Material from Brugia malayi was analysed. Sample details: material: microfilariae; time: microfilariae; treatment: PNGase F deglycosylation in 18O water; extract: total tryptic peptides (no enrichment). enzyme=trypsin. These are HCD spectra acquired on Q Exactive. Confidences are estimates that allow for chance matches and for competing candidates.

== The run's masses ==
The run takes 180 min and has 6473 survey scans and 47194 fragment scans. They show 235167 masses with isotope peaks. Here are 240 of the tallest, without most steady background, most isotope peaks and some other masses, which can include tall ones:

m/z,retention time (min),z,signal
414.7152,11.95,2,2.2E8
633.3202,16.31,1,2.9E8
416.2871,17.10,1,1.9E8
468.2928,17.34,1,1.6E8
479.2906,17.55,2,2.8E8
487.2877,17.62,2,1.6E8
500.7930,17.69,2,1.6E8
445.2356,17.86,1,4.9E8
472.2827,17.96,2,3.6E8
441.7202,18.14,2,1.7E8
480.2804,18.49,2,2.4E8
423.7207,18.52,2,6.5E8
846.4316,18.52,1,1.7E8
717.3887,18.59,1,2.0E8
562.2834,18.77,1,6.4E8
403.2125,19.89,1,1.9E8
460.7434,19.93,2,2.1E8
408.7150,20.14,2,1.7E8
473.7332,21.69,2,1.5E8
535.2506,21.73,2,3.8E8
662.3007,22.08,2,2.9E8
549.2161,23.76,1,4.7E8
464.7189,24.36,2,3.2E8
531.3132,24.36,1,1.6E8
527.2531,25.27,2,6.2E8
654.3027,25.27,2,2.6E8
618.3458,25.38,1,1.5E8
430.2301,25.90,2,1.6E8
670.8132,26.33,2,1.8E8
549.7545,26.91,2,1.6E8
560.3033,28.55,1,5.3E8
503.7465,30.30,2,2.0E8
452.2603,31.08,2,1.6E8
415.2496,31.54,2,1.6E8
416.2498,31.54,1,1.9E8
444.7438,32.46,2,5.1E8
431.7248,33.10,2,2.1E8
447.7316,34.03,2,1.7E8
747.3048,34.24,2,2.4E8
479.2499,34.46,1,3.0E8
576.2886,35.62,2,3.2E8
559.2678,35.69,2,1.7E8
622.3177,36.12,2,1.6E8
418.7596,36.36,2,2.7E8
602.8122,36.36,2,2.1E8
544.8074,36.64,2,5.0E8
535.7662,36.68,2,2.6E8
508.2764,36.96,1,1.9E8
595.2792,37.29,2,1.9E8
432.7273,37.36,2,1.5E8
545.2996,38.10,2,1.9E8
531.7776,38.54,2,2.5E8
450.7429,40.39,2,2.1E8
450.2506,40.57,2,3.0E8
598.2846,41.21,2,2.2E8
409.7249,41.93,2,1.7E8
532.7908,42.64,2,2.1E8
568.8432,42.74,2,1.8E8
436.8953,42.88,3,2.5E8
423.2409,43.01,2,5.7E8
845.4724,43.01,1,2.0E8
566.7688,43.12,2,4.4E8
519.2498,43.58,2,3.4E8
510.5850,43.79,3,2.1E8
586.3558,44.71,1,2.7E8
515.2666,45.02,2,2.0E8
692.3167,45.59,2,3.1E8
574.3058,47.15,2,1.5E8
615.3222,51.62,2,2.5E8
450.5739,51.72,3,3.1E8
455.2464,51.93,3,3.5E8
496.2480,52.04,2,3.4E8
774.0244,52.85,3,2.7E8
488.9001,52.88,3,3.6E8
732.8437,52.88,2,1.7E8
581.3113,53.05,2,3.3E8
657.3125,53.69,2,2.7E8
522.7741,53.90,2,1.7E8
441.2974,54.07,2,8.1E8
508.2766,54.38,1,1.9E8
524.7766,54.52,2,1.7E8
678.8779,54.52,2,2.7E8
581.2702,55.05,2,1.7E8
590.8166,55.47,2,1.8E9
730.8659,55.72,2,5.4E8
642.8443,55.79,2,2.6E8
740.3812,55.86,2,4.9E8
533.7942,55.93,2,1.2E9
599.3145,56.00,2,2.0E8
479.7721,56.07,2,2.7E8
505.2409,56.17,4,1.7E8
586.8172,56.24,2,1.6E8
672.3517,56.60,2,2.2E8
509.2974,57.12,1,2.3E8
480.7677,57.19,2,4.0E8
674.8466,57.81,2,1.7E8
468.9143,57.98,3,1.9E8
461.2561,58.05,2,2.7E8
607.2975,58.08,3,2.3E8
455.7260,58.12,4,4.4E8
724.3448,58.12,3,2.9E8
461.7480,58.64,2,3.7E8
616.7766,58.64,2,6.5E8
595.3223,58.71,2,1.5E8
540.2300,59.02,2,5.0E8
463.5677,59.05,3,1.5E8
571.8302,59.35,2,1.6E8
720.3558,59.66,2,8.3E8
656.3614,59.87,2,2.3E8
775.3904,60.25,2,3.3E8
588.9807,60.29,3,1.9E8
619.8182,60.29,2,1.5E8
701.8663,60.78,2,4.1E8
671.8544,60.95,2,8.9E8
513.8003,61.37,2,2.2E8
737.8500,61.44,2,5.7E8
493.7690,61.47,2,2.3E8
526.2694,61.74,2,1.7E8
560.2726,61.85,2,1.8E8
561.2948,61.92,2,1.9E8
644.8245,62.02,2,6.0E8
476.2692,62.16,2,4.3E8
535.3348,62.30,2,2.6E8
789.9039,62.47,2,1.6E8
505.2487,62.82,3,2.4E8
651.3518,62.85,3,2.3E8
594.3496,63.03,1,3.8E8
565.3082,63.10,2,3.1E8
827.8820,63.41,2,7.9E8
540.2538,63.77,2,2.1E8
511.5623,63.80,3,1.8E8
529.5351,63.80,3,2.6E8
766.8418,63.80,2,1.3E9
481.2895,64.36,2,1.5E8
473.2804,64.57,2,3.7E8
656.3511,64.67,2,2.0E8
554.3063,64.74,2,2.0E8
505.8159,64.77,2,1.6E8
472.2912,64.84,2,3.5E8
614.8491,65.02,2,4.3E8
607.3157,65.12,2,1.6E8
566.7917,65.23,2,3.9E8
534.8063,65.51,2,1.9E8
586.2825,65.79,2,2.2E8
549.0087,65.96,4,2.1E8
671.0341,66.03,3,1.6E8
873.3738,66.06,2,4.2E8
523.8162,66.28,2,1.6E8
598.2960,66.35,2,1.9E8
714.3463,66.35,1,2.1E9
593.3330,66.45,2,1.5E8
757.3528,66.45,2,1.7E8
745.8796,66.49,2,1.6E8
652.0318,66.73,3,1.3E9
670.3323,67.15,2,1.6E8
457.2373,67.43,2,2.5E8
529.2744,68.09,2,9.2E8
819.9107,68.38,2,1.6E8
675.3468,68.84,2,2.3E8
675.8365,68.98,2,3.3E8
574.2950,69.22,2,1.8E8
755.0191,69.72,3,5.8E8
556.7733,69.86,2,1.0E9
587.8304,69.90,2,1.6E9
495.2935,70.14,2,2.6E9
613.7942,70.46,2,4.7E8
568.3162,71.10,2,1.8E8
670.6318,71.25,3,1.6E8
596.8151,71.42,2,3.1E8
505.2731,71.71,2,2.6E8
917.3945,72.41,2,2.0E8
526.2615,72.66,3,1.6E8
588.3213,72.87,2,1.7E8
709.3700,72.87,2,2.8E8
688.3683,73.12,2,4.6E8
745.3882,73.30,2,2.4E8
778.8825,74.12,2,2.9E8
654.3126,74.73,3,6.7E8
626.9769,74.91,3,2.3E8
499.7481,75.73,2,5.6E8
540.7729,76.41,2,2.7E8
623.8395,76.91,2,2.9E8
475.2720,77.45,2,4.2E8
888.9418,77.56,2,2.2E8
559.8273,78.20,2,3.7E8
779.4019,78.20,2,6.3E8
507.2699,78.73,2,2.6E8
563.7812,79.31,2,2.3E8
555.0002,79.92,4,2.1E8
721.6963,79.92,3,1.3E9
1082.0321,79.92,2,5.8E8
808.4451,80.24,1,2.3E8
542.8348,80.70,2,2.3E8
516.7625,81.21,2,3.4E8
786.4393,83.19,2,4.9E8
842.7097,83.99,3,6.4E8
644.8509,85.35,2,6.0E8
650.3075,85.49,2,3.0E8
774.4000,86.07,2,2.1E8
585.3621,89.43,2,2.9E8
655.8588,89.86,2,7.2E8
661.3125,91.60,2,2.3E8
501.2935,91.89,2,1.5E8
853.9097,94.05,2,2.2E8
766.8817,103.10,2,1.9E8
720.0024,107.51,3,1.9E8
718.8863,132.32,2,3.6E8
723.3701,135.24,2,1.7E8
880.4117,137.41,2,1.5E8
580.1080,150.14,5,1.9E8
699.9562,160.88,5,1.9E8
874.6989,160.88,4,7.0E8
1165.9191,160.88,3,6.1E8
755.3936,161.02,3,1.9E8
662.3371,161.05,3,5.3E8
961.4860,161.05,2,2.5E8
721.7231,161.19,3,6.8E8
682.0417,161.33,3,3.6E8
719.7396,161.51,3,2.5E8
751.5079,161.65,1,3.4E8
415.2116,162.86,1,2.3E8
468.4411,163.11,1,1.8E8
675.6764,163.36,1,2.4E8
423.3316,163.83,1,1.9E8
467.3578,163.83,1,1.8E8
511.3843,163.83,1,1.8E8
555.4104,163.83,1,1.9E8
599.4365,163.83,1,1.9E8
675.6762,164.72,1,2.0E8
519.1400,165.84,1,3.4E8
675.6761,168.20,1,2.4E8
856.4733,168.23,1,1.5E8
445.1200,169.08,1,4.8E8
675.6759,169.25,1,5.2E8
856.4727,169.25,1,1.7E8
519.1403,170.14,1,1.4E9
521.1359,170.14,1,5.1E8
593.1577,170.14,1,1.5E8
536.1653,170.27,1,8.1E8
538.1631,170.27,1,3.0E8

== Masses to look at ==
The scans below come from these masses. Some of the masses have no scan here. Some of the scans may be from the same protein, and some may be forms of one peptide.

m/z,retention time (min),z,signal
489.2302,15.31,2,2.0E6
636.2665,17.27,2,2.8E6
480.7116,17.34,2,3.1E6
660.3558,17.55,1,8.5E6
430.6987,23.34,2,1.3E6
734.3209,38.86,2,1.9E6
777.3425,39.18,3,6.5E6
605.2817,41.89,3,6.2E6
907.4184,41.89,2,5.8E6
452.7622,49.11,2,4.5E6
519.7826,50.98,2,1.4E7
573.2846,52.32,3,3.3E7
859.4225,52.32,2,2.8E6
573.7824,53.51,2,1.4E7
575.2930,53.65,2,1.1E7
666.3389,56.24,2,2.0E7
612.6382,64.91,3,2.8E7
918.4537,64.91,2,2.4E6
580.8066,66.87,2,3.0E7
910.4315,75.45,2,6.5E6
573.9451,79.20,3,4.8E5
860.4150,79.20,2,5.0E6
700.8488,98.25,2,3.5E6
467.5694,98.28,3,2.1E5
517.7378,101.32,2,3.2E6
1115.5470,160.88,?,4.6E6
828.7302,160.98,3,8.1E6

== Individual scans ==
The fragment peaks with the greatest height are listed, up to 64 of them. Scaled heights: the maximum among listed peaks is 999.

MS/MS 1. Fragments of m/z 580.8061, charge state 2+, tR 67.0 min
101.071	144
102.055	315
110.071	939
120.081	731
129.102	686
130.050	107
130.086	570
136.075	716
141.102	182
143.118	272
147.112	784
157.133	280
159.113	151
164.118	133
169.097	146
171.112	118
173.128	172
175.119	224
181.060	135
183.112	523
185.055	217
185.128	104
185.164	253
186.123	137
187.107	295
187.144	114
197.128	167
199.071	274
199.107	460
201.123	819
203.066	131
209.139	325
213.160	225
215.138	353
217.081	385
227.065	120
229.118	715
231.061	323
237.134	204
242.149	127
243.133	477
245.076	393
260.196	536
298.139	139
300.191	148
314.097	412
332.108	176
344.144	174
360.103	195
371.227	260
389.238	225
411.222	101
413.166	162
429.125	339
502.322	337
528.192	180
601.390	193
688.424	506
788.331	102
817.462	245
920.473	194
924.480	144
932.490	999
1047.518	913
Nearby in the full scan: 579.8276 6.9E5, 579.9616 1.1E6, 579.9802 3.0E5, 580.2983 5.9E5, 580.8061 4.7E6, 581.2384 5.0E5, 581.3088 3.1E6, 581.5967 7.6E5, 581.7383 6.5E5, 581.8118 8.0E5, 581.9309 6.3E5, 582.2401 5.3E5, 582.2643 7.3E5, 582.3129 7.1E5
Peak assignments: y1 = 147.112 | y2 = 260.196 | y3 = 389.238 | y4 = 502.322 | y5 = 601.390 | y6 = 688.424 | y7 = 817.462 | y8 = 932.490 | y9 = 1047.518 | b2 = 229.118 | b3 = 344.144 | y1-H2O = 129.102 | y1-NH3 = 130.086 | y3-H2O = 371.227 | a2 = 201.123 | internal SVL = 300.191 | internal DES-H2O = 314.097 | internal DES = 332.108 | internal DDE = 360.103 | imm E = 102.055
Assignment: IDDESVLELK (99%)
Source protein: Serrate RNA effector molecule homolog (Bm3078, A0A4E9F7N9)

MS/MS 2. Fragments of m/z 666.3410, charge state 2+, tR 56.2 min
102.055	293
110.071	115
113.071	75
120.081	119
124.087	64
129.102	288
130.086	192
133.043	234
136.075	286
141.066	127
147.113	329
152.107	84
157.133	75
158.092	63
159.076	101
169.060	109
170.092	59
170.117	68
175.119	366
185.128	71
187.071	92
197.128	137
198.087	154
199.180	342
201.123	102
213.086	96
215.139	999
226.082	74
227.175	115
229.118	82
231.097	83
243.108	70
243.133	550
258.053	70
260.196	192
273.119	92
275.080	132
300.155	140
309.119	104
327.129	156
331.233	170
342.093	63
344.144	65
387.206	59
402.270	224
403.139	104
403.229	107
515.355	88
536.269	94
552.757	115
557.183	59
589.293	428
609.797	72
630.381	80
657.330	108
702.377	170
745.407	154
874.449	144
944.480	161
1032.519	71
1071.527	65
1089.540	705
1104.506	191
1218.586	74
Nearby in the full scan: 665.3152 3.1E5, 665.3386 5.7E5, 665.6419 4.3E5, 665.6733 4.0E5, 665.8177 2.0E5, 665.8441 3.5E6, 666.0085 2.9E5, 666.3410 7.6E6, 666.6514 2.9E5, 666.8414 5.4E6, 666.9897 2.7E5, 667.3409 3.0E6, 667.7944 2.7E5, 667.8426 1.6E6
Peak assignments: y1 = 147.113 | y2 = 260.196 | y3 = 331.233 | y4 = 402.270 | y5 = 515.355 | y6 = 630.381 | y7 = 745.407 | y8 = 874.449 | y10 = 1032.519 | y11 = 1089.540 | y12 = 1218.586 | y12²⁺ = 609.797 | b2 = 243.133 | b3 = 300.155 | y1-H2O = 129.102 | y1-NH3 = 130.086 | y11-H2O = 1071.527 | y11-H2O²⁺ = 536.269 | a2 = 215.139 | precursor-H2O²⁺ = 657.330 | internal GT-H2O = 141.066 | internal IA-CO = 157.133 | internal GT = 159.076 | internal EG-H2O = 169.060 | internal IA = 185.128 | internal EG = 187.071 | internal DI-CO = 201.123 | internal TE-H2O = 213.086 | internal DI = 229.118 | internal TE = 231.097 | internal DDI = 344.144 | imm E = 102.055
Assignment: LEGGTEDDIAALK (99%)
Source protein: Serrate RNA effector molecule homolog (Bm3078, A0A4E9F7N9)

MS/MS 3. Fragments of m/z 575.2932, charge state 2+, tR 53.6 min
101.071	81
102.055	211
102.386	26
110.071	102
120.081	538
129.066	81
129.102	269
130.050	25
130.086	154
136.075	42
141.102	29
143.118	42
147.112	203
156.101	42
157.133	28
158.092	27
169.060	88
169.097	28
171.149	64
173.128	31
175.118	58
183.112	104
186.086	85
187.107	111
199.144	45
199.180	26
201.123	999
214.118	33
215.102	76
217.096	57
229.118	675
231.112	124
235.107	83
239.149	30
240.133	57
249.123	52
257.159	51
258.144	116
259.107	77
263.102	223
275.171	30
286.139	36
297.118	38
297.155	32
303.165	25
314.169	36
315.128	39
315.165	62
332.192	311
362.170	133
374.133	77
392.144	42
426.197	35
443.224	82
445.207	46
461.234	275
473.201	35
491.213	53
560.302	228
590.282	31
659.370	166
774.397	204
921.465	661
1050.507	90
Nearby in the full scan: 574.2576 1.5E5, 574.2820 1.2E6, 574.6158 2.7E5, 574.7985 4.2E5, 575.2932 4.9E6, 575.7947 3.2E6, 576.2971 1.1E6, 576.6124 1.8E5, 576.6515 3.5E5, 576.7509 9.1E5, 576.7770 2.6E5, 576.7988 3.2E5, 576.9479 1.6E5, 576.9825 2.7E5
Peak assignments: y1 = 147.112 | y2 = 275.171 | y3 = 332.192 | y4 = 461.234 | y5 = 560.302 | y6 = 659.370 | y7 = 774.397 | y8 = 921.465 | y9 = 1050.507 | b2 = 229.118 | b4 = 491.213 | b5 = 590.282 | y1-H2O = 129.102 | y1-NH3 = 130.086 | y2-H2O = 257.159 | y2-NH3 = 258.144 | y3-NH3 = 315.165 | y4-H2O = 443.224 | b4-H2O = 473.201 | a2 = 201.123 | internal GQ-CO = 158.092 | internal VV-CO = 171.149 | internal GQ = 186.086 | internal DV-CO = 187.107 | internal VV = 199.144 | internal DV = 215.102 | internal FD-CO = 235.107 | internal FD = 263.102 | internal VEG = 286.139 | internal EGQ-H2O = 297.118 | internal DVV = 314.169 | internal EGQ = 315.128 | internal FDV = 362.170 | internal EFD-H2O = 374.133 | internal EFD = 392.144 | imm Q = 101.071 | imm E = 102.055 | imm F = 120.081
Assignment: VEFDVVEGQK (99%)
Source protein: BMA-CEY-1 (Bma-cey-1, A0A1I9GE21)

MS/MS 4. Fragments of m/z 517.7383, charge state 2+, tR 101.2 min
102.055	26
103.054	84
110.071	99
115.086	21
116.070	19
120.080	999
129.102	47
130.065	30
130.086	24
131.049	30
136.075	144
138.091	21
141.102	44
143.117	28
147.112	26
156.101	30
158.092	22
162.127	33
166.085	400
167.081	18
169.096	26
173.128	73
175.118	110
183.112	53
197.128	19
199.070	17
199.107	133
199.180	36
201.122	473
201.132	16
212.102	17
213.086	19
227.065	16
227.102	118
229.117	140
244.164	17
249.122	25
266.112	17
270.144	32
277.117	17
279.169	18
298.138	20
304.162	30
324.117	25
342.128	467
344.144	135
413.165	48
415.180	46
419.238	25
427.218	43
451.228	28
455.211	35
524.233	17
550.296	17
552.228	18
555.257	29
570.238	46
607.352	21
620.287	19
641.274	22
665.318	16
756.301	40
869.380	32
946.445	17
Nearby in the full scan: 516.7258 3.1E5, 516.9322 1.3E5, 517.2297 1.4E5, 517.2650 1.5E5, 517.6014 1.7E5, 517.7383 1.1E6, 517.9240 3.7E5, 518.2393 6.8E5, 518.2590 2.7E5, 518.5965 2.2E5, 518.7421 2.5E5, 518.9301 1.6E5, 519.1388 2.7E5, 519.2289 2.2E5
Peak assignments: y1 = 166.085 | y2 = 279.169 | y5 = 620.287 | b2 = 229.117 | b3 = 344.144 | b4 = 415.180 | b6 = 641.274 | b7 = 756.301 | b8 = 869.380 | a2 = 201.122 | internal AP-CO = 141.102 | internal AP = 169.096 | internal PE-CO = 199.107 | internal PE = 227.102 | internal APE = 298.138 | internal PED-H2O = 324.117 | internal PED = 342.128 | internal DAPE = 413.165 | internal PEDI = 455.211 | imm E = 102.055 | imm F = 120.080
Assignment: DLDAPEDIF (99%)
Source protein: Serrate RNA effector molecule homolog (Bm3078, A0A4E9F7N9)

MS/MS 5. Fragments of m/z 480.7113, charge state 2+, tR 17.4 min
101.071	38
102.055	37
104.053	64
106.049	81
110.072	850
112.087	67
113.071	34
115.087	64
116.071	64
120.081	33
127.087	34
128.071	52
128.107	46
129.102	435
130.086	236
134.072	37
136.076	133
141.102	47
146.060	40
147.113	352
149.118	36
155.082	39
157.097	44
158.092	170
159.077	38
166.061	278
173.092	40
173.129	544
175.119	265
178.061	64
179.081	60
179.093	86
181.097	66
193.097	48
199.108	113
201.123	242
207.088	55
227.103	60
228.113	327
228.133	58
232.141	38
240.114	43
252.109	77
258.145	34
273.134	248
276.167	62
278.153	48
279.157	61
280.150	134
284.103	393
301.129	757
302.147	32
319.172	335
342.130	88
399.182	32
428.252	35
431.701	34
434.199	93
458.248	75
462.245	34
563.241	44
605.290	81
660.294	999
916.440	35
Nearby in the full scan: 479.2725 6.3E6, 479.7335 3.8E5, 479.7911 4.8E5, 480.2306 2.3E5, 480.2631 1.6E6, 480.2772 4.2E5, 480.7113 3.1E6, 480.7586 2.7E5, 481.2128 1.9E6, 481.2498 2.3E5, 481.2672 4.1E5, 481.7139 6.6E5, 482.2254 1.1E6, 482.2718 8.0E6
Peak assignments: y1 = 175.119 | y2 = 232.141 | y3 = 319.172 | y4 = 434.199 | y5 = 563.241 | y6 = 660.294 | y7²⁺ = 399.182 | b2 = 301.129 | y1-NH3 = 158.092 | y3-NH3 = 302.147 | a2 = 273.134 | internal PE-CO = 199.108 | internal PE = 227.103 | internal PED = 342.130 | imm E = 102.055 | imm H = 110.072 | imm R-NH3 = 112.087 | imm Y = 136.076
Assignment: YHPEDSGR (99%)
Source protein: Serrate RNA effector molecule homolog (Bm3078, A0A4E9F7N9)

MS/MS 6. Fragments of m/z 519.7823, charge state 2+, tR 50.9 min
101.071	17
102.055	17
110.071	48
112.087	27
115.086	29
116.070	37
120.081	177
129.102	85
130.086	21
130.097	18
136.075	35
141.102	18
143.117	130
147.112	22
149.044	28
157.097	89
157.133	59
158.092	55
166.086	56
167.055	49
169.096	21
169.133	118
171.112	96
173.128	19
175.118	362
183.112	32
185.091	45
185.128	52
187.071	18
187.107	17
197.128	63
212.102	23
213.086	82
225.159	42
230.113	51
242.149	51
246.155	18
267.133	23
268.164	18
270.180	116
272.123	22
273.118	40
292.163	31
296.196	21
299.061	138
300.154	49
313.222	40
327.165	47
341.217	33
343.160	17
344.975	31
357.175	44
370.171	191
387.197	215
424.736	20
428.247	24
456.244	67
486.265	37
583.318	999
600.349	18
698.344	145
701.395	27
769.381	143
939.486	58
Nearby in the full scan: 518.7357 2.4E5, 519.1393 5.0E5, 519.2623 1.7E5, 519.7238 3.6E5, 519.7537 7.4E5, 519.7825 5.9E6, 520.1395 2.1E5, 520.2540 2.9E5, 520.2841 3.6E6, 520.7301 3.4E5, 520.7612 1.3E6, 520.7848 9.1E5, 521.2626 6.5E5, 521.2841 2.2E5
Peak assignments: y1 = 175.118 | y3 = 387.197 | y4 = 486.265 | y5 = 583.318 | y5²⁺ = 292.163 | y6 = 698.344 | y7 = 769.381 | y9 = 939.486 | b2 = 157.097 | b3 = 270.180 | b4 = 341.217 | b5 = 456.244 | y1-NH3 = 158.092 | y2-NH3 = 273.118 | y3-NH3 = 370.171 | a2 = 129.102 | a4 = 313.222 | a5 = 428.247 | internal GL-CO = 143.117 | internal LA-CO = 157.133 | internal PV-CO = 169.133 | internal GL = 171.112 | internal DP-CO = 185.091 | internal LA = 185.128 | internal AD = 187.071 | internal PV = 197.128 | internal DP = 213.086 | internal GLA = 242.149 | internal LAD = 300.154 | internal GLAD = 357.175 | imm R-NH3 = 112.087
Assignment: VGLADPVPDR (99%)
Source protein: Serrate RNA effector molecule homolog (Bm3078, A0A4E9F7N9)

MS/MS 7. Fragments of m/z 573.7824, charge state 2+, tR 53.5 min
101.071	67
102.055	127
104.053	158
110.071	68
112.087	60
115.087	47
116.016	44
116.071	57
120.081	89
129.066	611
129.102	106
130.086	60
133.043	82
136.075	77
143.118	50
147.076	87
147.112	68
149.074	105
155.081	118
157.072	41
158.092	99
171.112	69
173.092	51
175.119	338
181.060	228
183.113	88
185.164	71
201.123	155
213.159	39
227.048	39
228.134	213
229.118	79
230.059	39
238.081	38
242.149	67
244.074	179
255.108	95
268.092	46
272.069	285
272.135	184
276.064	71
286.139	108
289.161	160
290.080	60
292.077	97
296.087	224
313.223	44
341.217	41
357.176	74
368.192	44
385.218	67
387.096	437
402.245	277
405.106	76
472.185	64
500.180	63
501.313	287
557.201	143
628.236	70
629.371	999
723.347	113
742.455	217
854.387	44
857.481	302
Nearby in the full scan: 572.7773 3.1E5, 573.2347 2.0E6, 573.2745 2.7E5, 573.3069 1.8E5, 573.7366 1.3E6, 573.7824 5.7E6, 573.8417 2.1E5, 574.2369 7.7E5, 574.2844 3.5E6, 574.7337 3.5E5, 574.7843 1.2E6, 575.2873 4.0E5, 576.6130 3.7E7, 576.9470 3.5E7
Peak assignments: y1 = 175.119 | y2 = 289.161 | y3 = 402.245 | y4 = 501.313 | y6 = 629.371 | y7 = 742.455 | y8 = 857.481 | b2 = 290.080 | b3 = 405.106 | y1-NH3 = 158.092 | y2-NH3 = 272.135 | y3-NH3 = 385.218 | b2-H2O = 272.069 | b3-H2O = 387.096 | b4-H2O = 500.180 | b5-H2O = 557.201 | b6-H2O = 628.236 | a1 = 102.055 | internal GA-CO = 101.071 | internal GA = 129.066 | internal LG-CO = 143.118 | internal LG = 171.112 | internal VI-CO = 185.164 | internal DL-CO = 201.123 | internal VI = 213.159 | internal IN = 228.134 | internal DL = 229.118 | internal LGA = 242.149 | internal C(+57.02)D = 276.064 | internal DLG = 286.139 | internal LGAV = 341.217 | internal DLGA = 357.176 | imm R-NH3 = 112.087 | imm C(cam) = 133.043
Assignment: EC(+57.02)DLGAVINR (99%)
Source protein: Serrate RNA effector molecule homolog (Bm3078, A0A4E9F7N9)

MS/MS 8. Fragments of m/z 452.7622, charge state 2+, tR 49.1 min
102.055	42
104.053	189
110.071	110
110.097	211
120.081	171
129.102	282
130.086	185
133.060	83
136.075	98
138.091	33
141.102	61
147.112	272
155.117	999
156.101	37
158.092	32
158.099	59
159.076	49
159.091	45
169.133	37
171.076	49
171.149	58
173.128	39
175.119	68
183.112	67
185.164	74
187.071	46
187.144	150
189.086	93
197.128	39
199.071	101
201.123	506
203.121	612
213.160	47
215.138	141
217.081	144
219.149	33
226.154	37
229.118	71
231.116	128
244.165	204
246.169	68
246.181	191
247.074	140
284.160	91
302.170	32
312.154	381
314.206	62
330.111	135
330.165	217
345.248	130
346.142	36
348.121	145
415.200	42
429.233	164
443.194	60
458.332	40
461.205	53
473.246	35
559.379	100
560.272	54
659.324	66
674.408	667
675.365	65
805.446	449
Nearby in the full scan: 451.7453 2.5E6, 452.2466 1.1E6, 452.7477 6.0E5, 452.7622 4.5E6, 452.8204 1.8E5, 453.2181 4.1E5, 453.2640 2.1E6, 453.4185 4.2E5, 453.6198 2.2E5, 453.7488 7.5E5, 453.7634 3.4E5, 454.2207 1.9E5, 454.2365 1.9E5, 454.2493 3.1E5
Peak assignments: y1 = 147.112 | y2 = 246.181 | y3 = 345.248 | y4 = 458.332 | y5 = 559.379 | y6 = 674.408 | y7 = 805.446 | b2 = 231.116 | b3 = 346.142 | b5 = 560.272 | y1-H2O = 129.102 | y1-NH3 = 130.086 | a2 = 203.121 | internal DTL-H2O = 312.154 | internal TLV = 314.206 | internal MDT-H2O = 330.111 | internal DTL = 330.165 | internal MDT = 348.121 | internal DTLV = 429.233 | internal MDTL = 461.205 | imm M = 104.053
Assignment: VMDTLVVK (99%)
Source protein: Serrate RNA effector molecule homolog (Bm3078, A0A4E9F7N9)

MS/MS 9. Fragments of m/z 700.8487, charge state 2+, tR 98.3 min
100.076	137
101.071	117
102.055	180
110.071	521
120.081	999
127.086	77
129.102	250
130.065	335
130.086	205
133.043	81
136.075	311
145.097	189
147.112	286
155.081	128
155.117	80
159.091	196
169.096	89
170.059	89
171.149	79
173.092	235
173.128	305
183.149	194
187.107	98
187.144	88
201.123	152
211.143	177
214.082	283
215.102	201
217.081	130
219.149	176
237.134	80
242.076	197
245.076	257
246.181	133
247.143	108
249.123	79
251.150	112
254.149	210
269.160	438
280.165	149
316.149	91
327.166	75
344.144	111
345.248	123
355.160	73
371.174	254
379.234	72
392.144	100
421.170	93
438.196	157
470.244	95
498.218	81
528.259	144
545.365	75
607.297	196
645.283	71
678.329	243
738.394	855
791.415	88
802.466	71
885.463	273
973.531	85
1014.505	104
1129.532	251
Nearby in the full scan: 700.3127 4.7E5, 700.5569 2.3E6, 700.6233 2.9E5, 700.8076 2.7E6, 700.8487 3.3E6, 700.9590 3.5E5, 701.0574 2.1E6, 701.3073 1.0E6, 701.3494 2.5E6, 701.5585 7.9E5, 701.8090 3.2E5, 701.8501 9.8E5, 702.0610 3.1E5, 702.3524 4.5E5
Peak assignments: y5 = 607.297 | y6 = 678.329 | y7 = 791.415 | b2 = 247.143 | a2 = 219.149 | imm F = 120.081
Assignment: FVTDFIAGFNNR (90%)
Source protein: Serrate RNA effector molecule homolog (Bm3078, A0A4E9F7N9)

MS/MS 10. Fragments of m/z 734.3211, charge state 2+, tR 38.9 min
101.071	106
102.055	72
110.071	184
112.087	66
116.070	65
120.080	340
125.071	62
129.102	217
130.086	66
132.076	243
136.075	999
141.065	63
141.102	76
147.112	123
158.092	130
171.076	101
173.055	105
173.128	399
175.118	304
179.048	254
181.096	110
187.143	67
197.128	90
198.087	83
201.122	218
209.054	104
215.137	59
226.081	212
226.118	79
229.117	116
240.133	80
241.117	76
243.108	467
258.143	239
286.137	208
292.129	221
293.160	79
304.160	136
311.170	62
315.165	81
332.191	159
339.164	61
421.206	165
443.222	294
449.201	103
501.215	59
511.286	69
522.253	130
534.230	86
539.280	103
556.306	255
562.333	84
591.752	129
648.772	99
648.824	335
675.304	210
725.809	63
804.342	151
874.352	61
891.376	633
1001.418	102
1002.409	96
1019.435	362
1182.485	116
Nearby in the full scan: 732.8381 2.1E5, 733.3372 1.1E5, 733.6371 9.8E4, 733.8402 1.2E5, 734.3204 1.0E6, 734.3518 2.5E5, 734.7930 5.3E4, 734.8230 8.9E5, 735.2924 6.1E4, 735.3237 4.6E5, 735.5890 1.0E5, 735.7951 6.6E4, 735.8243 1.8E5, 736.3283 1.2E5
Peak assignments: y1 = 175.118 | y2 = 304.160 | y5 = 675.304 | y6 = 804.342 | y7 = 891.376 | y8 = 1019.435 | y9 = 1182.485 | y9²⁺ = 591.752 | b2 = 173.055 | b3 = 286.137 | b4 = 449.201 | y1-NH3 = 158.092 | y7-NH3 = 874.352 | y8-H2O = 1001.418 | y8-NH3 = 1002.409 | y8-H2O²⁺ = 501.215 | a3 = 258.143 | a4 = 421.206 | precursor-NH3²⁺ = 725.809 | imm Q = 101.071 | imm E = 102.055 | imm R-NH3 = 112.087 | imm Y = 136.075
Assignment: N(+0.98)GLYQSENQEER (98%)
Source protein: Serrate RNA effector molecule homolog (Bm3078, A0A4E9F7N9)

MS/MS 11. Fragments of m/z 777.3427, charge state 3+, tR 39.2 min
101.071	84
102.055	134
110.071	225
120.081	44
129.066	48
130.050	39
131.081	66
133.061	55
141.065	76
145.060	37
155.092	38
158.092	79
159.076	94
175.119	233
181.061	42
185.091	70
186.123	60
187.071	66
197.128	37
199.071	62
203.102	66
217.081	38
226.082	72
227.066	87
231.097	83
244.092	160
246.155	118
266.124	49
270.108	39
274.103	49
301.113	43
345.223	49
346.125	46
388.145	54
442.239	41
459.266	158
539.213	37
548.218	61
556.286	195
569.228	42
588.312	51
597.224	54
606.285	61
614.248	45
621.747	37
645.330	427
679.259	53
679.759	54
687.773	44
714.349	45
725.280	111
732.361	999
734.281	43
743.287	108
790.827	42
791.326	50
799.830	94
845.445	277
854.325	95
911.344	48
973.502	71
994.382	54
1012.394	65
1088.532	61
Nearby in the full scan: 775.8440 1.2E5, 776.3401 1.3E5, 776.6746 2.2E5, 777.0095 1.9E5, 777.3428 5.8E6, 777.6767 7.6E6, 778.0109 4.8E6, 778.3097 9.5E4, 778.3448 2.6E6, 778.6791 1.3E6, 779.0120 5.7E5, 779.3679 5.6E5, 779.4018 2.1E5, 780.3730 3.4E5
Peak assignments: y1 = 175.119 | y2 = 246.155 | y3 = 345.223 | y4 = 459.266 | y5 = 588.312 | y6 = 645.330 | y7 = 732.361 | y8 = 845.445 | y9 = 973.502 | y10 = 1088.532 | b2 = 159.076 | b6 = 597.224 | b7 = 725.280 | b8 = 854.325 | b9 = 911.344 | b10 = 1012.394 | b12²⁺ = 621.747 | b13²⁺ = 679.259 | b14²⁺ = 743.287 | b15²⁺ = 799.830 | y1-NH3 = 158.092 | y4-NH3 = 442.239 | y7-H2O = 714.349 | b2-H2O = 141.065 | b3-H2O = 270.108 | b10-H2O = 994.382 | b11-H2O²⁺ = 548.218 | b14-H2O²⁺ = 734.281 | b15-H2O²⁺ = 790.827 | a2 = 131.081 | a6 = 569.228 | internal SG = 145.060 | internal TT-H2O = 185.091 | internal EG = 187.071 | internal SE-H2O = 199.071 | internal TT = 203.102 | internal SE = 217.081 | internal TE = 231.097 | internal DQ = 244.092 | internal HQ = 266.124 | internal SEG = 274.103 | internal GEN = 301.113 | internal TED = 346.125 | internal SGEN = 388.145 | imm Q = 101.071 | imm E = 102.055 | imm H = 110.071 | b13²⁺ isotope = 679.759 | b15-H2O²⁺ isotope = 791.326
Assignment: ASEGDHQEGTTEDQLSGENVAR (99%)
Source protein: BMA-CEY-1 (Bma-cey-1, A0A1I9GE21)

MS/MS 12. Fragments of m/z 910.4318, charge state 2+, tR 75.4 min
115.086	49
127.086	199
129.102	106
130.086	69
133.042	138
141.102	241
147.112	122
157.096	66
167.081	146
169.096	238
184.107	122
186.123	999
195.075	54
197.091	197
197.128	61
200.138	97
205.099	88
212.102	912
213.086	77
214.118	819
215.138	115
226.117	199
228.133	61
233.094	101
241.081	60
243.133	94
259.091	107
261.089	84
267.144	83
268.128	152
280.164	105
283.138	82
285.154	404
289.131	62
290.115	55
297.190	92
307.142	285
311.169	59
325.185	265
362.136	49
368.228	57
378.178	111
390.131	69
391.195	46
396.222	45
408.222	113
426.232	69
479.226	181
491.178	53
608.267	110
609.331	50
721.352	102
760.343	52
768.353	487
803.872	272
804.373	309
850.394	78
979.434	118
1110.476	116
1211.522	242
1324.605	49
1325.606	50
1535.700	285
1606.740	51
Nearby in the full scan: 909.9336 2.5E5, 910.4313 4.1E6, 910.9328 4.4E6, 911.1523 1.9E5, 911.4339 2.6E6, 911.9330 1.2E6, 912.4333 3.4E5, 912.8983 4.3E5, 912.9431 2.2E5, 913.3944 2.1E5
Peak assignments: y1 = 147.112 | y2 = 307.142 | y3 = 378.178 | y4 = 479.226 | y5 = 608.267 | y6 = 721.352 | y7 = 850.394 | y8 = 979.434 | y9 = 1110.476 | y10 = 1211.522 | y11 = 1324.605 | y13 = 1535.700 | y13²⁺ = 768.353 | y14 = 1606.740 | y14²⁺ = 803.872 | b2 = 214.118 | b3 = 285.154 | b6 = 609.331 | y1-H2O = 129.102 | y1-NH3 = 130.086 | y2-H2O = 289.131 | y2-NH3 = 290.115 | b2-NH3 = 197.091 | b3-H2O = 267.144 | b3-NH3 = 268.128 | a2 = 186.123 | internal AP-CO = 141.102 | internal AP = 169.096 | internal PN-CO = 184.107 | internal IT-H2O = 197.128 | internal NI-CO = 200.138 | internal TM-CO = 205.099 | internal PN = 212.102 | internal IT = 215.138 | internal NI = 228.133 | internal TM = 233.094 | internal EE-H2O = 241.081 | internal EI = 243.133 | internal EE = 259.091 | internal ME = 261.089 | internal APN = 283.138 | internal PNI = 325.185 | internal TME = 362.136 | internal MEE = 390.131 | internal APNI = 396.222 | internal PNIT = 426.232 | internal TMEE = 491.178 | imm C(cam) = 133.042 | y14²⁺ isotope = 804.373 | y11 isotope = 1325.606
Assignment: NVAPNITMEEIETAC(+57.02)K (99%)
Source protein: Serrate RNA effector molecule homolog (Bm3078, A0A4E9F7N9)

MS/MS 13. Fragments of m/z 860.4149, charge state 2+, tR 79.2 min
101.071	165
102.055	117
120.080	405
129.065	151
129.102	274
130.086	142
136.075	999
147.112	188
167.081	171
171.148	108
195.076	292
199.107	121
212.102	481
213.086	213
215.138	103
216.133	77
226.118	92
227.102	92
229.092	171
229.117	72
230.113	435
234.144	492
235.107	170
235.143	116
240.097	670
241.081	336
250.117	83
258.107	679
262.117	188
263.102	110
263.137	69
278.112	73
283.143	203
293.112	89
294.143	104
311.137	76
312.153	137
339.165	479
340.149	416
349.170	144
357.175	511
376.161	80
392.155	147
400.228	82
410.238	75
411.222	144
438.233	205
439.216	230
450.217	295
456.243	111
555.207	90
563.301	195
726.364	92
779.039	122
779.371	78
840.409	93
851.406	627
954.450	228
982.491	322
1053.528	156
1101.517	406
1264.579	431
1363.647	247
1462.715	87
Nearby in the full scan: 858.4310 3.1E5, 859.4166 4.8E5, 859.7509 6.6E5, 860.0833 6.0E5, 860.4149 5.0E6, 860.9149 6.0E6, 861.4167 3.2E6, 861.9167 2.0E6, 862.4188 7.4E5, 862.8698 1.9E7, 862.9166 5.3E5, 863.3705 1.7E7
Peak assignments: y1 = 147.112 | y2 = 234.144 | y3 = 349.170 | y4 = 450.217 | y5 = 563.301 | y6 = 726.364 | y7 = 840.409 | y8 = 954.450 | y9 = 1101.517 | y10 = 1264.579 | y11 = 1363.647 | y12 = 1462.715 | b2 = 258.107 | b3 = 357.175 | b4 = 456.243 | y1-H2O = 129.102 | y1-NH3 = 130.086 | y2-H2O = 216.133 | b2-H2O = 240.097 | b2-NH3 = 241.081 | b3-H2O = 339.165 | b3-NH3 = 340.149 | b4-H2O = 438.233 | b4-NH3 = 439.216 | a1 = 101.071 | a2 = 230.113 | precursor-H2O²⁺ = 851.406 | internal LT = 215.138 | internal NN = 229.092 | internal EV = 229.117 | internal VY-CO = 235.143 | internal NY-CO = 250.117 | internal FN = 262.117 | internal VY = 263.137 | internal NY = 278.112 | internal YF-CO = 283.143 | internal YF = 311.137 | internal FNN = 376.161 | internal NNY = 392.155 | imm E = 102.055 | imm F = 120.080 | imm Y = 136.075
Assignment: QEVVYFNNYLTDSK (99%)
Source protein: Serrate RNA effector molecule homolog (Bm3078, A0A4E9F7N9)

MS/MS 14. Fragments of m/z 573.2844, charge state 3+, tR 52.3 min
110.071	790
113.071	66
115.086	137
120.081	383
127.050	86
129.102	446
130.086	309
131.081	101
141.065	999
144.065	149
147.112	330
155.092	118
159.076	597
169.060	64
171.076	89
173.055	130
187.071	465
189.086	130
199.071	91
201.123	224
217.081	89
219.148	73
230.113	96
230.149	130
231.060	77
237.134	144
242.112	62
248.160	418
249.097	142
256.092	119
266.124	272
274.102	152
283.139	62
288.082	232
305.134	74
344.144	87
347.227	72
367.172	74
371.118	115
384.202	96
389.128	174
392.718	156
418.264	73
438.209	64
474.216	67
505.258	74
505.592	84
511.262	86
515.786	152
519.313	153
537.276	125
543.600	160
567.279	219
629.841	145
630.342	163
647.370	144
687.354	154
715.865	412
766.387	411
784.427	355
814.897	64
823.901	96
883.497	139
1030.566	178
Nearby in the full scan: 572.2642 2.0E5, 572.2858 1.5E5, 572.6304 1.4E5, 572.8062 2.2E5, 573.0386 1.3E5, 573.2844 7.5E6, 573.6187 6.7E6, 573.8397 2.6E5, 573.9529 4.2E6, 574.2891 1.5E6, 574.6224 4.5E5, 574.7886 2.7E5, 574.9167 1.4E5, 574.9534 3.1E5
Peak assignments: y1 = 147.112 | y2 = 248.160 | y3 = 347.227 | y4 = 418.264 | y5 = 519.313 | y6 = 647.370 | y7 = 784.427 | y7²⁺ = 392.718 | y8 = 883.497 | y9 = 1030.566 | y9²⁺ = 515.786 | y11²⁺ = 629.841 | y12²⁺ = 687.354 | y13²⁺ = 715.865 | y14²⁺ = 766.387 | y14³⁺ = 511.262 | y15²⁺ = 823.901 | b2 = 187.071 | y1-H2O = 129.102 | y1-NH3 = 130.086 | y2-H2O = 230.149 | y4-NH3²⁺ = 201.123 | y6-NH3 = 630.342 | y7-NH3²⁺ = 384.202 | y15-H2O²⁺ = 814.897 | b2-H2O = 169.060 | a2 = 159.076 | precursor-H2O³⁺ = 567.279 | internal GD = 173.055 | internal DT-CO = 189.086 | internal DT-H2O = 199.071 | internal DT = 217.081 | internal QT = 230.113 | internal DD = 231.060 | internal VH = 237.134 | internal DTG-H2O = 256.092 | internal HQ = 266.124 | internal DTG = 274.102 | internal GDD = 288.082 | internal DDI = 344.144 | internal HQT = 367.172 | internal DTGD = 389.128 | internal HQTA = 438.209 | imm H = 110.071 | imm F = 120.081
Assignment: ADTGDDIFVHQTAVTK (99%)
Source protein: BMA-CEY-1 (Bma-cey-1, A0A1I9GE21)

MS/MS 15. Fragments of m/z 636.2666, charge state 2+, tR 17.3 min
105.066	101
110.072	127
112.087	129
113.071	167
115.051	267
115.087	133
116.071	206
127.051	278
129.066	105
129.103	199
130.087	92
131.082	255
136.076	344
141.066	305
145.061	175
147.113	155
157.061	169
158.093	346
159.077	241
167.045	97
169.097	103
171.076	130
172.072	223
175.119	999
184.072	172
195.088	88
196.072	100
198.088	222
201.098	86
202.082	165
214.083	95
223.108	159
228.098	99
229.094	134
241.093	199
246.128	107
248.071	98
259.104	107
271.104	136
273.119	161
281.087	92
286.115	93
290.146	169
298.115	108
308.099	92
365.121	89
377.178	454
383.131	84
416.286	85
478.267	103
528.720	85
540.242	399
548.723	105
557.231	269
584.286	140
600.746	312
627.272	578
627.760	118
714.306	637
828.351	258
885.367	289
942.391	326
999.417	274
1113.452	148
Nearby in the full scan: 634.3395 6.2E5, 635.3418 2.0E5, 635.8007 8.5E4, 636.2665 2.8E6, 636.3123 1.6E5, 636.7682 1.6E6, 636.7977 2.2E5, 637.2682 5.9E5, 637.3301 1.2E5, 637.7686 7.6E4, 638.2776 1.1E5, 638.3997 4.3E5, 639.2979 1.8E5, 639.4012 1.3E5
Peak assignments: y1 = 175.119 | y2 = 290.146 | y3 = 377.178 | y4 = 540.242 | y5 = 627.272 | y6 = 714.306 | y7 = 828.351 | y8 = 885.367 | y9 = 942.391 | y10 = 999.417 | y11²⁺ = 528.720 | y12 = 1113.452 | y12²⁺ = 557.231 | y13²⁺ = 600.746 | b2 = 159.077 | b4 = 273.119 | y1-NH3 = 158.093 | y12-NH3²⁺ = 548.723 | b2-H2O = 141.066 | b3-H2O = 198.088 | a2 = 131.082 | precursor-NH3²⁺ = 627.760 | internal GG = 115.051 | internal SG-H2O = 127.051 | internal SG = 145.061 | internal GN = 172.072 | internal NS-H2O = 184.072 | internal NS = 202.082 | internal GGN = 229.094 | internal GNS-H2O = 241.093 | internal GNS = 259.104 | internal GGGN = 286.115 | imm R-NH3 = 112.087 | imm Y = 136.076
Assignment: ASGGGGGNSSYSDR (99%)
Source protein: Serrate RNA effector molecule homolog (Bm3078, A0A4E9F7N9)

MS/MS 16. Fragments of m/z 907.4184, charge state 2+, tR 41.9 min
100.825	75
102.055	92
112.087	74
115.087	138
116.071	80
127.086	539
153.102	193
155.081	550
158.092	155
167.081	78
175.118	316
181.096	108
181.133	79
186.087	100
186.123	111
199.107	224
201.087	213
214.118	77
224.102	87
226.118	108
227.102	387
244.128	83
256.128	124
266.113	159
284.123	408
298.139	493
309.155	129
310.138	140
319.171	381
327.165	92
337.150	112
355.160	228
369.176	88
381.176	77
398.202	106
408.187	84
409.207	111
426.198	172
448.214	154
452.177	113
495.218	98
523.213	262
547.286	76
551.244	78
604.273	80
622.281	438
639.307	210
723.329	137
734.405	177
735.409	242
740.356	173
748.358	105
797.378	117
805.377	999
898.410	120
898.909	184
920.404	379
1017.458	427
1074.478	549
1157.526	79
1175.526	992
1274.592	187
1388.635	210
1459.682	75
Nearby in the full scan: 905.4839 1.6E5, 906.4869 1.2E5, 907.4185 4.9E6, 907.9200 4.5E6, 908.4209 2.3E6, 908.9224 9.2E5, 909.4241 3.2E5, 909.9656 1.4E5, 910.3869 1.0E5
Peak assignments: y1 = 175.118 | y3 = 319.171 | y4 = 448.214 | y5 = 547.286 | y7 = 748.358 | y8 = 805.377 | y9 = 920.404 | y10 = 1017.458 | y11 = 1074.478 | y12 = 1175.526 | y13 = 1274.592 | y14 = 1388.635 | y15 = 1459.682 | b2 = 155.081 | b3 = 284.123 | b4 = 355.160 | b5 = 426.198 | b7 = 639.307 | b8 = 740.356 | b9 = 797.378 | y1-NH3 = 158.092 | b3-H2O = 266.113 | b4-H2O = 337.150 | b5-H2O = 408.187 | b6-NH3 = 523.213 | b7-NH3 = 622.281 | b8-NH3 = 723.329 | a2 = 127.086 | a3 = 256.128 | a4 = 327.165 | a5 = 398.202 | precursor-H2O²⁺ = 898.410 | precursor-NH3²⁺ = 898.909 | internal AN = 186.087 | internal NV-CO = 186.123 | internal PE-CO = 199.107 | internal EA = 201.087 | internal NV = 214.118 | internal PE = 227.102 | internal PEA = 298.139 | internal PEAA = 369.176 | imm E = 102.055 | imm R-NH3 = 112.087
Assignment: GPEAANVTGPN(+0.98)GSNVEGSR (99%)
Source protein: BMA-CEY-1 (Bma-cey-1, A0A1I9GE21)

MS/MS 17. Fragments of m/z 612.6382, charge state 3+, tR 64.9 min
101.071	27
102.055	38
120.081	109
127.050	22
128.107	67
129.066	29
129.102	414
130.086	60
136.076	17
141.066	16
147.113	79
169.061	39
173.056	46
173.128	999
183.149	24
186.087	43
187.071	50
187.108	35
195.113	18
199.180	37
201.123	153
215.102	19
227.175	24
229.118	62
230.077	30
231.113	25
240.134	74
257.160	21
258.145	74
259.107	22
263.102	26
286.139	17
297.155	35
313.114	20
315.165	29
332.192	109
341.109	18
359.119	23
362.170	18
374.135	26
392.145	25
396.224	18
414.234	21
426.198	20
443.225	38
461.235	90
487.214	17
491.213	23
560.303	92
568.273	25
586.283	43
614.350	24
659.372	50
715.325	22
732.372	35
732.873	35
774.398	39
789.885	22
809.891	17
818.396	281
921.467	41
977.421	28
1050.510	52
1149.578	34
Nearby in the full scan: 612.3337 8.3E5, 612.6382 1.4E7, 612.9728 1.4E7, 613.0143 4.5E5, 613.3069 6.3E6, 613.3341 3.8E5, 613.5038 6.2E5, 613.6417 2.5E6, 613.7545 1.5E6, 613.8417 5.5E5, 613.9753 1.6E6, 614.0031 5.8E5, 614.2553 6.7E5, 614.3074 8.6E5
Against scan 3, the neutral mass is about 686.32 Da heavier. Recurring here: scan 3's y1, y3, y4, y5, y6, y7, y8 and y9.
Peak assignments: y1 = 147.113 | y3 = 332.192 | y4 = 461.235 | y5 = 560.303 | y6 = 659.372 | y7 = 774.398 | y8 = 921.467 | y9 = 1050.510 | y10 = 1149.578 | y13²⁺ = 732.372 | y14²⁺ = 789.885 | y15²⁺ = 818.396 | b2 = 201.123 | b3 = 258.145 | y1-H2O = 129.102 | y1-NH3 = 130.086 | y2-H2O = 257.160 | y3-NH3 = 315.165 | y4-H2O = 443.225 | b3-H2O = 240.134 | a2 = 173.128 | internal GE-H2O = 169.061 | internal GD = 173.056 | internal GQ = 186.087 | internal GE = 187.071 | internal DV-CO = 187.108 | internal DV = 215.102 | internal VE = 229.118 | internal GDG = 230.077 | internal FD = 263.102 | internal LGD = 286.139 | internal GDGE = 359.119 | internal FDV = 362.170 | internal EFD-H2O = 374.135 | internal EFD = 392.145 | internal GEKV = 414.234 | internal VEFD = 491.213 | imm Q = 101.071 | imm E = 102.055 | imm F = 120.081 | y13²⁺ isotope = 732.873
Assignment: SLGDGEKVEFDVVEGQK (99%)
Source protein: BMA-CEY-1 (Bma-cey-1, A0A1I9GE21)

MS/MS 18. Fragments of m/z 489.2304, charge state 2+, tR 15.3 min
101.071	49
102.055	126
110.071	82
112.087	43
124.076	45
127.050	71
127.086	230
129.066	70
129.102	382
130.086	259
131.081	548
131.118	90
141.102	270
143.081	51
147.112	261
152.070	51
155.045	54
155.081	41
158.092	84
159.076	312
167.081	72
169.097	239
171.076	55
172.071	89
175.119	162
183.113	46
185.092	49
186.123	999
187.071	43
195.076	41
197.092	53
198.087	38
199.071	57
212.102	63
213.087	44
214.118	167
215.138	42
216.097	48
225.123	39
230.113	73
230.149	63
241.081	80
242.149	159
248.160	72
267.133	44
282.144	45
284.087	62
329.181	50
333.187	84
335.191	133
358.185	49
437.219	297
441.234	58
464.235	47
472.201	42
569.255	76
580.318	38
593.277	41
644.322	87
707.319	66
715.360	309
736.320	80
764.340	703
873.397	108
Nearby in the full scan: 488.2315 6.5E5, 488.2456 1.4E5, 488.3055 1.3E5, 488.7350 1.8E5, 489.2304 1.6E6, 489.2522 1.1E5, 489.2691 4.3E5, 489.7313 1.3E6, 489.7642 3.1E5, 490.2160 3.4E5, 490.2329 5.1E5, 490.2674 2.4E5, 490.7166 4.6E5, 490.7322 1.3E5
Peak assignments: y1 = 147.112 | y2 = 248.160 | y3 = 335.191 | y4 = 464.235 | y5 = 593.277 | y6 = 707.319 | y7 = 764.340 | b2 = 214.118 | y1-H2O = 129.102 | y1-NH3 = 130.086 | y2-H2O = 230.149 | b2-NH3 = 197.092 | a2 = 186.123 | imm E = 102.055
Assignment: NVGNEESTK (99%)
Source protein: Serrate RNA effector molecule homolog (Bm3078, A0A4E9F7N9)

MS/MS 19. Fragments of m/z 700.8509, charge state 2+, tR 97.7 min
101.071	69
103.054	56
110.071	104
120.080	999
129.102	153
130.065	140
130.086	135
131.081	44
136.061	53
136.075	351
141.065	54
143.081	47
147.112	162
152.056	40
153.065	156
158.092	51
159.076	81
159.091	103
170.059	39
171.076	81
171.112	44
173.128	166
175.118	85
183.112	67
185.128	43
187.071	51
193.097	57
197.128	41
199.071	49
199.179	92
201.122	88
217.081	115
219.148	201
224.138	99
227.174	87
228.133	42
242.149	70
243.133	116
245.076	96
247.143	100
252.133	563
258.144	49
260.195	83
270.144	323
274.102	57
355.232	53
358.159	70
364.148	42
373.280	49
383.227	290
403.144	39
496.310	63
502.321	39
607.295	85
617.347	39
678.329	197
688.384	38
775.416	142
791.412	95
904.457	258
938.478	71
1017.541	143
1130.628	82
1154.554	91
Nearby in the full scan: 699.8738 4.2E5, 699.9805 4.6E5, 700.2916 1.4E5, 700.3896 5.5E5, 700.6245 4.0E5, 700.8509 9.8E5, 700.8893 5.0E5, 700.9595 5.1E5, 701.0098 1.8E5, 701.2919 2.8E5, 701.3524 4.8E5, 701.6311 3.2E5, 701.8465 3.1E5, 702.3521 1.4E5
The same precursor as scan 9. Shared peaks include scan 9's b2, y5, y6 and y7.
Peak assignments: y1 = 175.118 | y5 = 607.295 | y6 = 678.329 | y7 = 791.412 | y8 = 938.478 | y10 = 1154.554 | b2 = 247.143 | y1-NH3 = 158.092 | a2 = 219.148 | internal IAG = 242.149 | internal TDF = 364.148 | imm F = 120.080
Assignment: FVTDFIAGFNNR (99%)
Source protein: Serrate RNA effector molecule homolog (Bm3078, A0A4E9F7N9)

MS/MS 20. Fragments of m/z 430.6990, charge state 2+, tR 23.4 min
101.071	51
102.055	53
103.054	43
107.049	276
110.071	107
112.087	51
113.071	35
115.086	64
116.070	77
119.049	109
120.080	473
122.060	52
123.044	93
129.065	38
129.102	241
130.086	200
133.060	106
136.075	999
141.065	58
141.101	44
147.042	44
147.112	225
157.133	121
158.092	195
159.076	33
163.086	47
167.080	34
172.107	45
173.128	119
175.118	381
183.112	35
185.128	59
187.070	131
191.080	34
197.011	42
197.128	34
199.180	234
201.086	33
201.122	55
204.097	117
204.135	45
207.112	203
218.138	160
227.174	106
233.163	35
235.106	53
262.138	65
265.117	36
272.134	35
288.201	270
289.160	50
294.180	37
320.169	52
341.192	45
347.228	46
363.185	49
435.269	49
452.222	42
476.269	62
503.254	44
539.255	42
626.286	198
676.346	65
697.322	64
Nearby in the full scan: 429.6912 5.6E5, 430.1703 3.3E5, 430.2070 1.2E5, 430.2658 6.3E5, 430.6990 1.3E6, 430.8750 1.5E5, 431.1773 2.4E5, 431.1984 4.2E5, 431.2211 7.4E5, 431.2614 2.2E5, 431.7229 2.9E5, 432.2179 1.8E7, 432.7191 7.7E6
Peak assignments: y1 = 175.118 | y3 = 289.160 | y4 = 452.222 | y5 = 539.255 | y6 = 626.286 | y7 = 697.322 | b2 = 235.106 | y1-NH3 = 158.092 | y3-NH3 = 272.134 | a2 = 207.112 | imm R-NH3 = 112.087 | imm Y = 136.075
Assignment: YASSYGGR (99%)
Source protein: Serrate RNA effector molecule homolog (Bm3078, A0A4E9F7N9)

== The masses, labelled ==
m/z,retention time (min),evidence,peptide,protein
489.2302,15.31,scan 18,NVGNEESTK,Serrate RNA effector molecule homolog (A0A4E9F7N9)
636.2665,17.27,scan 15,ASGGGGGNSSYSDR,Serrate RNA effector molecule homolog (A0A4E9F7N9)
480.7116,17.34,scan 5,YHPEDSGR,Serrate RNA effector molecule homolog (A0A4E9F7N9)
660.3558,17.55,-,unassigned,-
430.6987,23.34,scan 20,YASSYGGR,Serrate RNA effector molecule homolog (A0A4E9F7N9)
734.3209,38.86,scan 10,N(+0.98)GLYQSENQEER,Serrate RNA effector molecule homolog (A0A4E9F7N9)
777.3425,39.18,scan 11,ASEGDHQEGTTEDQLSGENVAR,Bma-cey-1
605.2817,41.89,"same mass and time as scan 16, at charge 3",GPEAANVTGPN(+0.98)GSNVEGSR,Bma-cey-1
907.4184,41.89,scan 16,GPEAANVTGPN(+0.98)GSNVEGSR,Bma-cey-1
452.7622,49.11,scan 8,VMDTLVVK,Serrate RNA effector molecule homolog (A0A4E9F7N9)
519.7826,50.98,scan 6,VGLADPVPDR,Serrate RNA effector molecule homolog (A0A4E9F7N9)
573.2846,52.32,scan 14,ADTGDDIFVHQTAVTK,Bma-cey-1
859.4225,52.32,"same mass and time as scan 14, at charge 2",ADTGDDIFVHQTAVTK,Bma-cey-1
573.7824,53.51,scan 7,EC(+57.02)DLGAVINR,Serrate RNA effector molecule homolog (A0A4E9F7N9)
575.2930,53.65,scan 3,VEFDVVEGQK,Bma-cey-1
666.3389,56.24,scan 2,LEGGTEDDIAALK,Serrate RNA effector molecule homolog (A0A4E9F7N9)
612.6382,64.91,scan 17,SLGDGEKVEFDVVEGQK,Bma-cey-1
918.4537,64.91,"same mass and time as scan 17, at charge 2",SLGDGEKVEFDVVEGQK,Bma-cey-1
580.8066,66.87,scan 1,IDDESVLELK,Serrate RNA effector molecule homolog (A0A4E9F7N9)
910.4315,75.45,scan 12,NVAPNITMEEIETAC(+57.02)K,Serrate RNA effector molecule homolog (A0A4E9F7N9)
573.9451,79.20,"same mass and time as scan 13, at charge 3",QEVVYFNNYLTDSK,Serrate RNA effector molecule homolog (A0A4E9F7N9)
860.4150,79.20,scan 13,QEVVYFNNYLTDSK,Serrate RNA effector molecule homolog (A0A4E9F7N9)
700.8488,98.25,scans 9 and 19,FVTDFIAGFNNR,Serrate RNA effector molecule homolog (A0A4E9F7N9)
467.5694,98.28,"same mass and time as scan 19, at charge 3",FVTDFIAGFNNR,Serrate RNA effector molecule homolog (A0A4E9F7N9)
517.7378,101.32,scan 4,DLDAPEDIF,Serrate RNA effector molecule homolog (A0A4E9F7N9)
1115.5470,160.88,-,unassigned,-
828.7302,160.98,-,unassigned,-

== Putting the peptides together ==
- Scans 1, 2, 4, 5, 6, 7, 8, 9, 10, 12, 13, 15, 18, 19 and 20: 14 peptides of Serrate RNA effector molecule homolog (Bm3078, A0A4E9F7N9). These scans cover residues 153-160, 201-221, 225-234, 282-290, 314-329, 337-346, 376-385, 422-433, 555-566, 642-655, 692-705, 722-729 and 758-766 of its 766 residues.
- Scans 3, 11, 14, 16 and 17: 5 peptides of BMA-CEY-1 (Bma-cey-1, A0A1I9GE21). These scans cover residues 77-92, 101-136 and 216-237 of its 290 residues.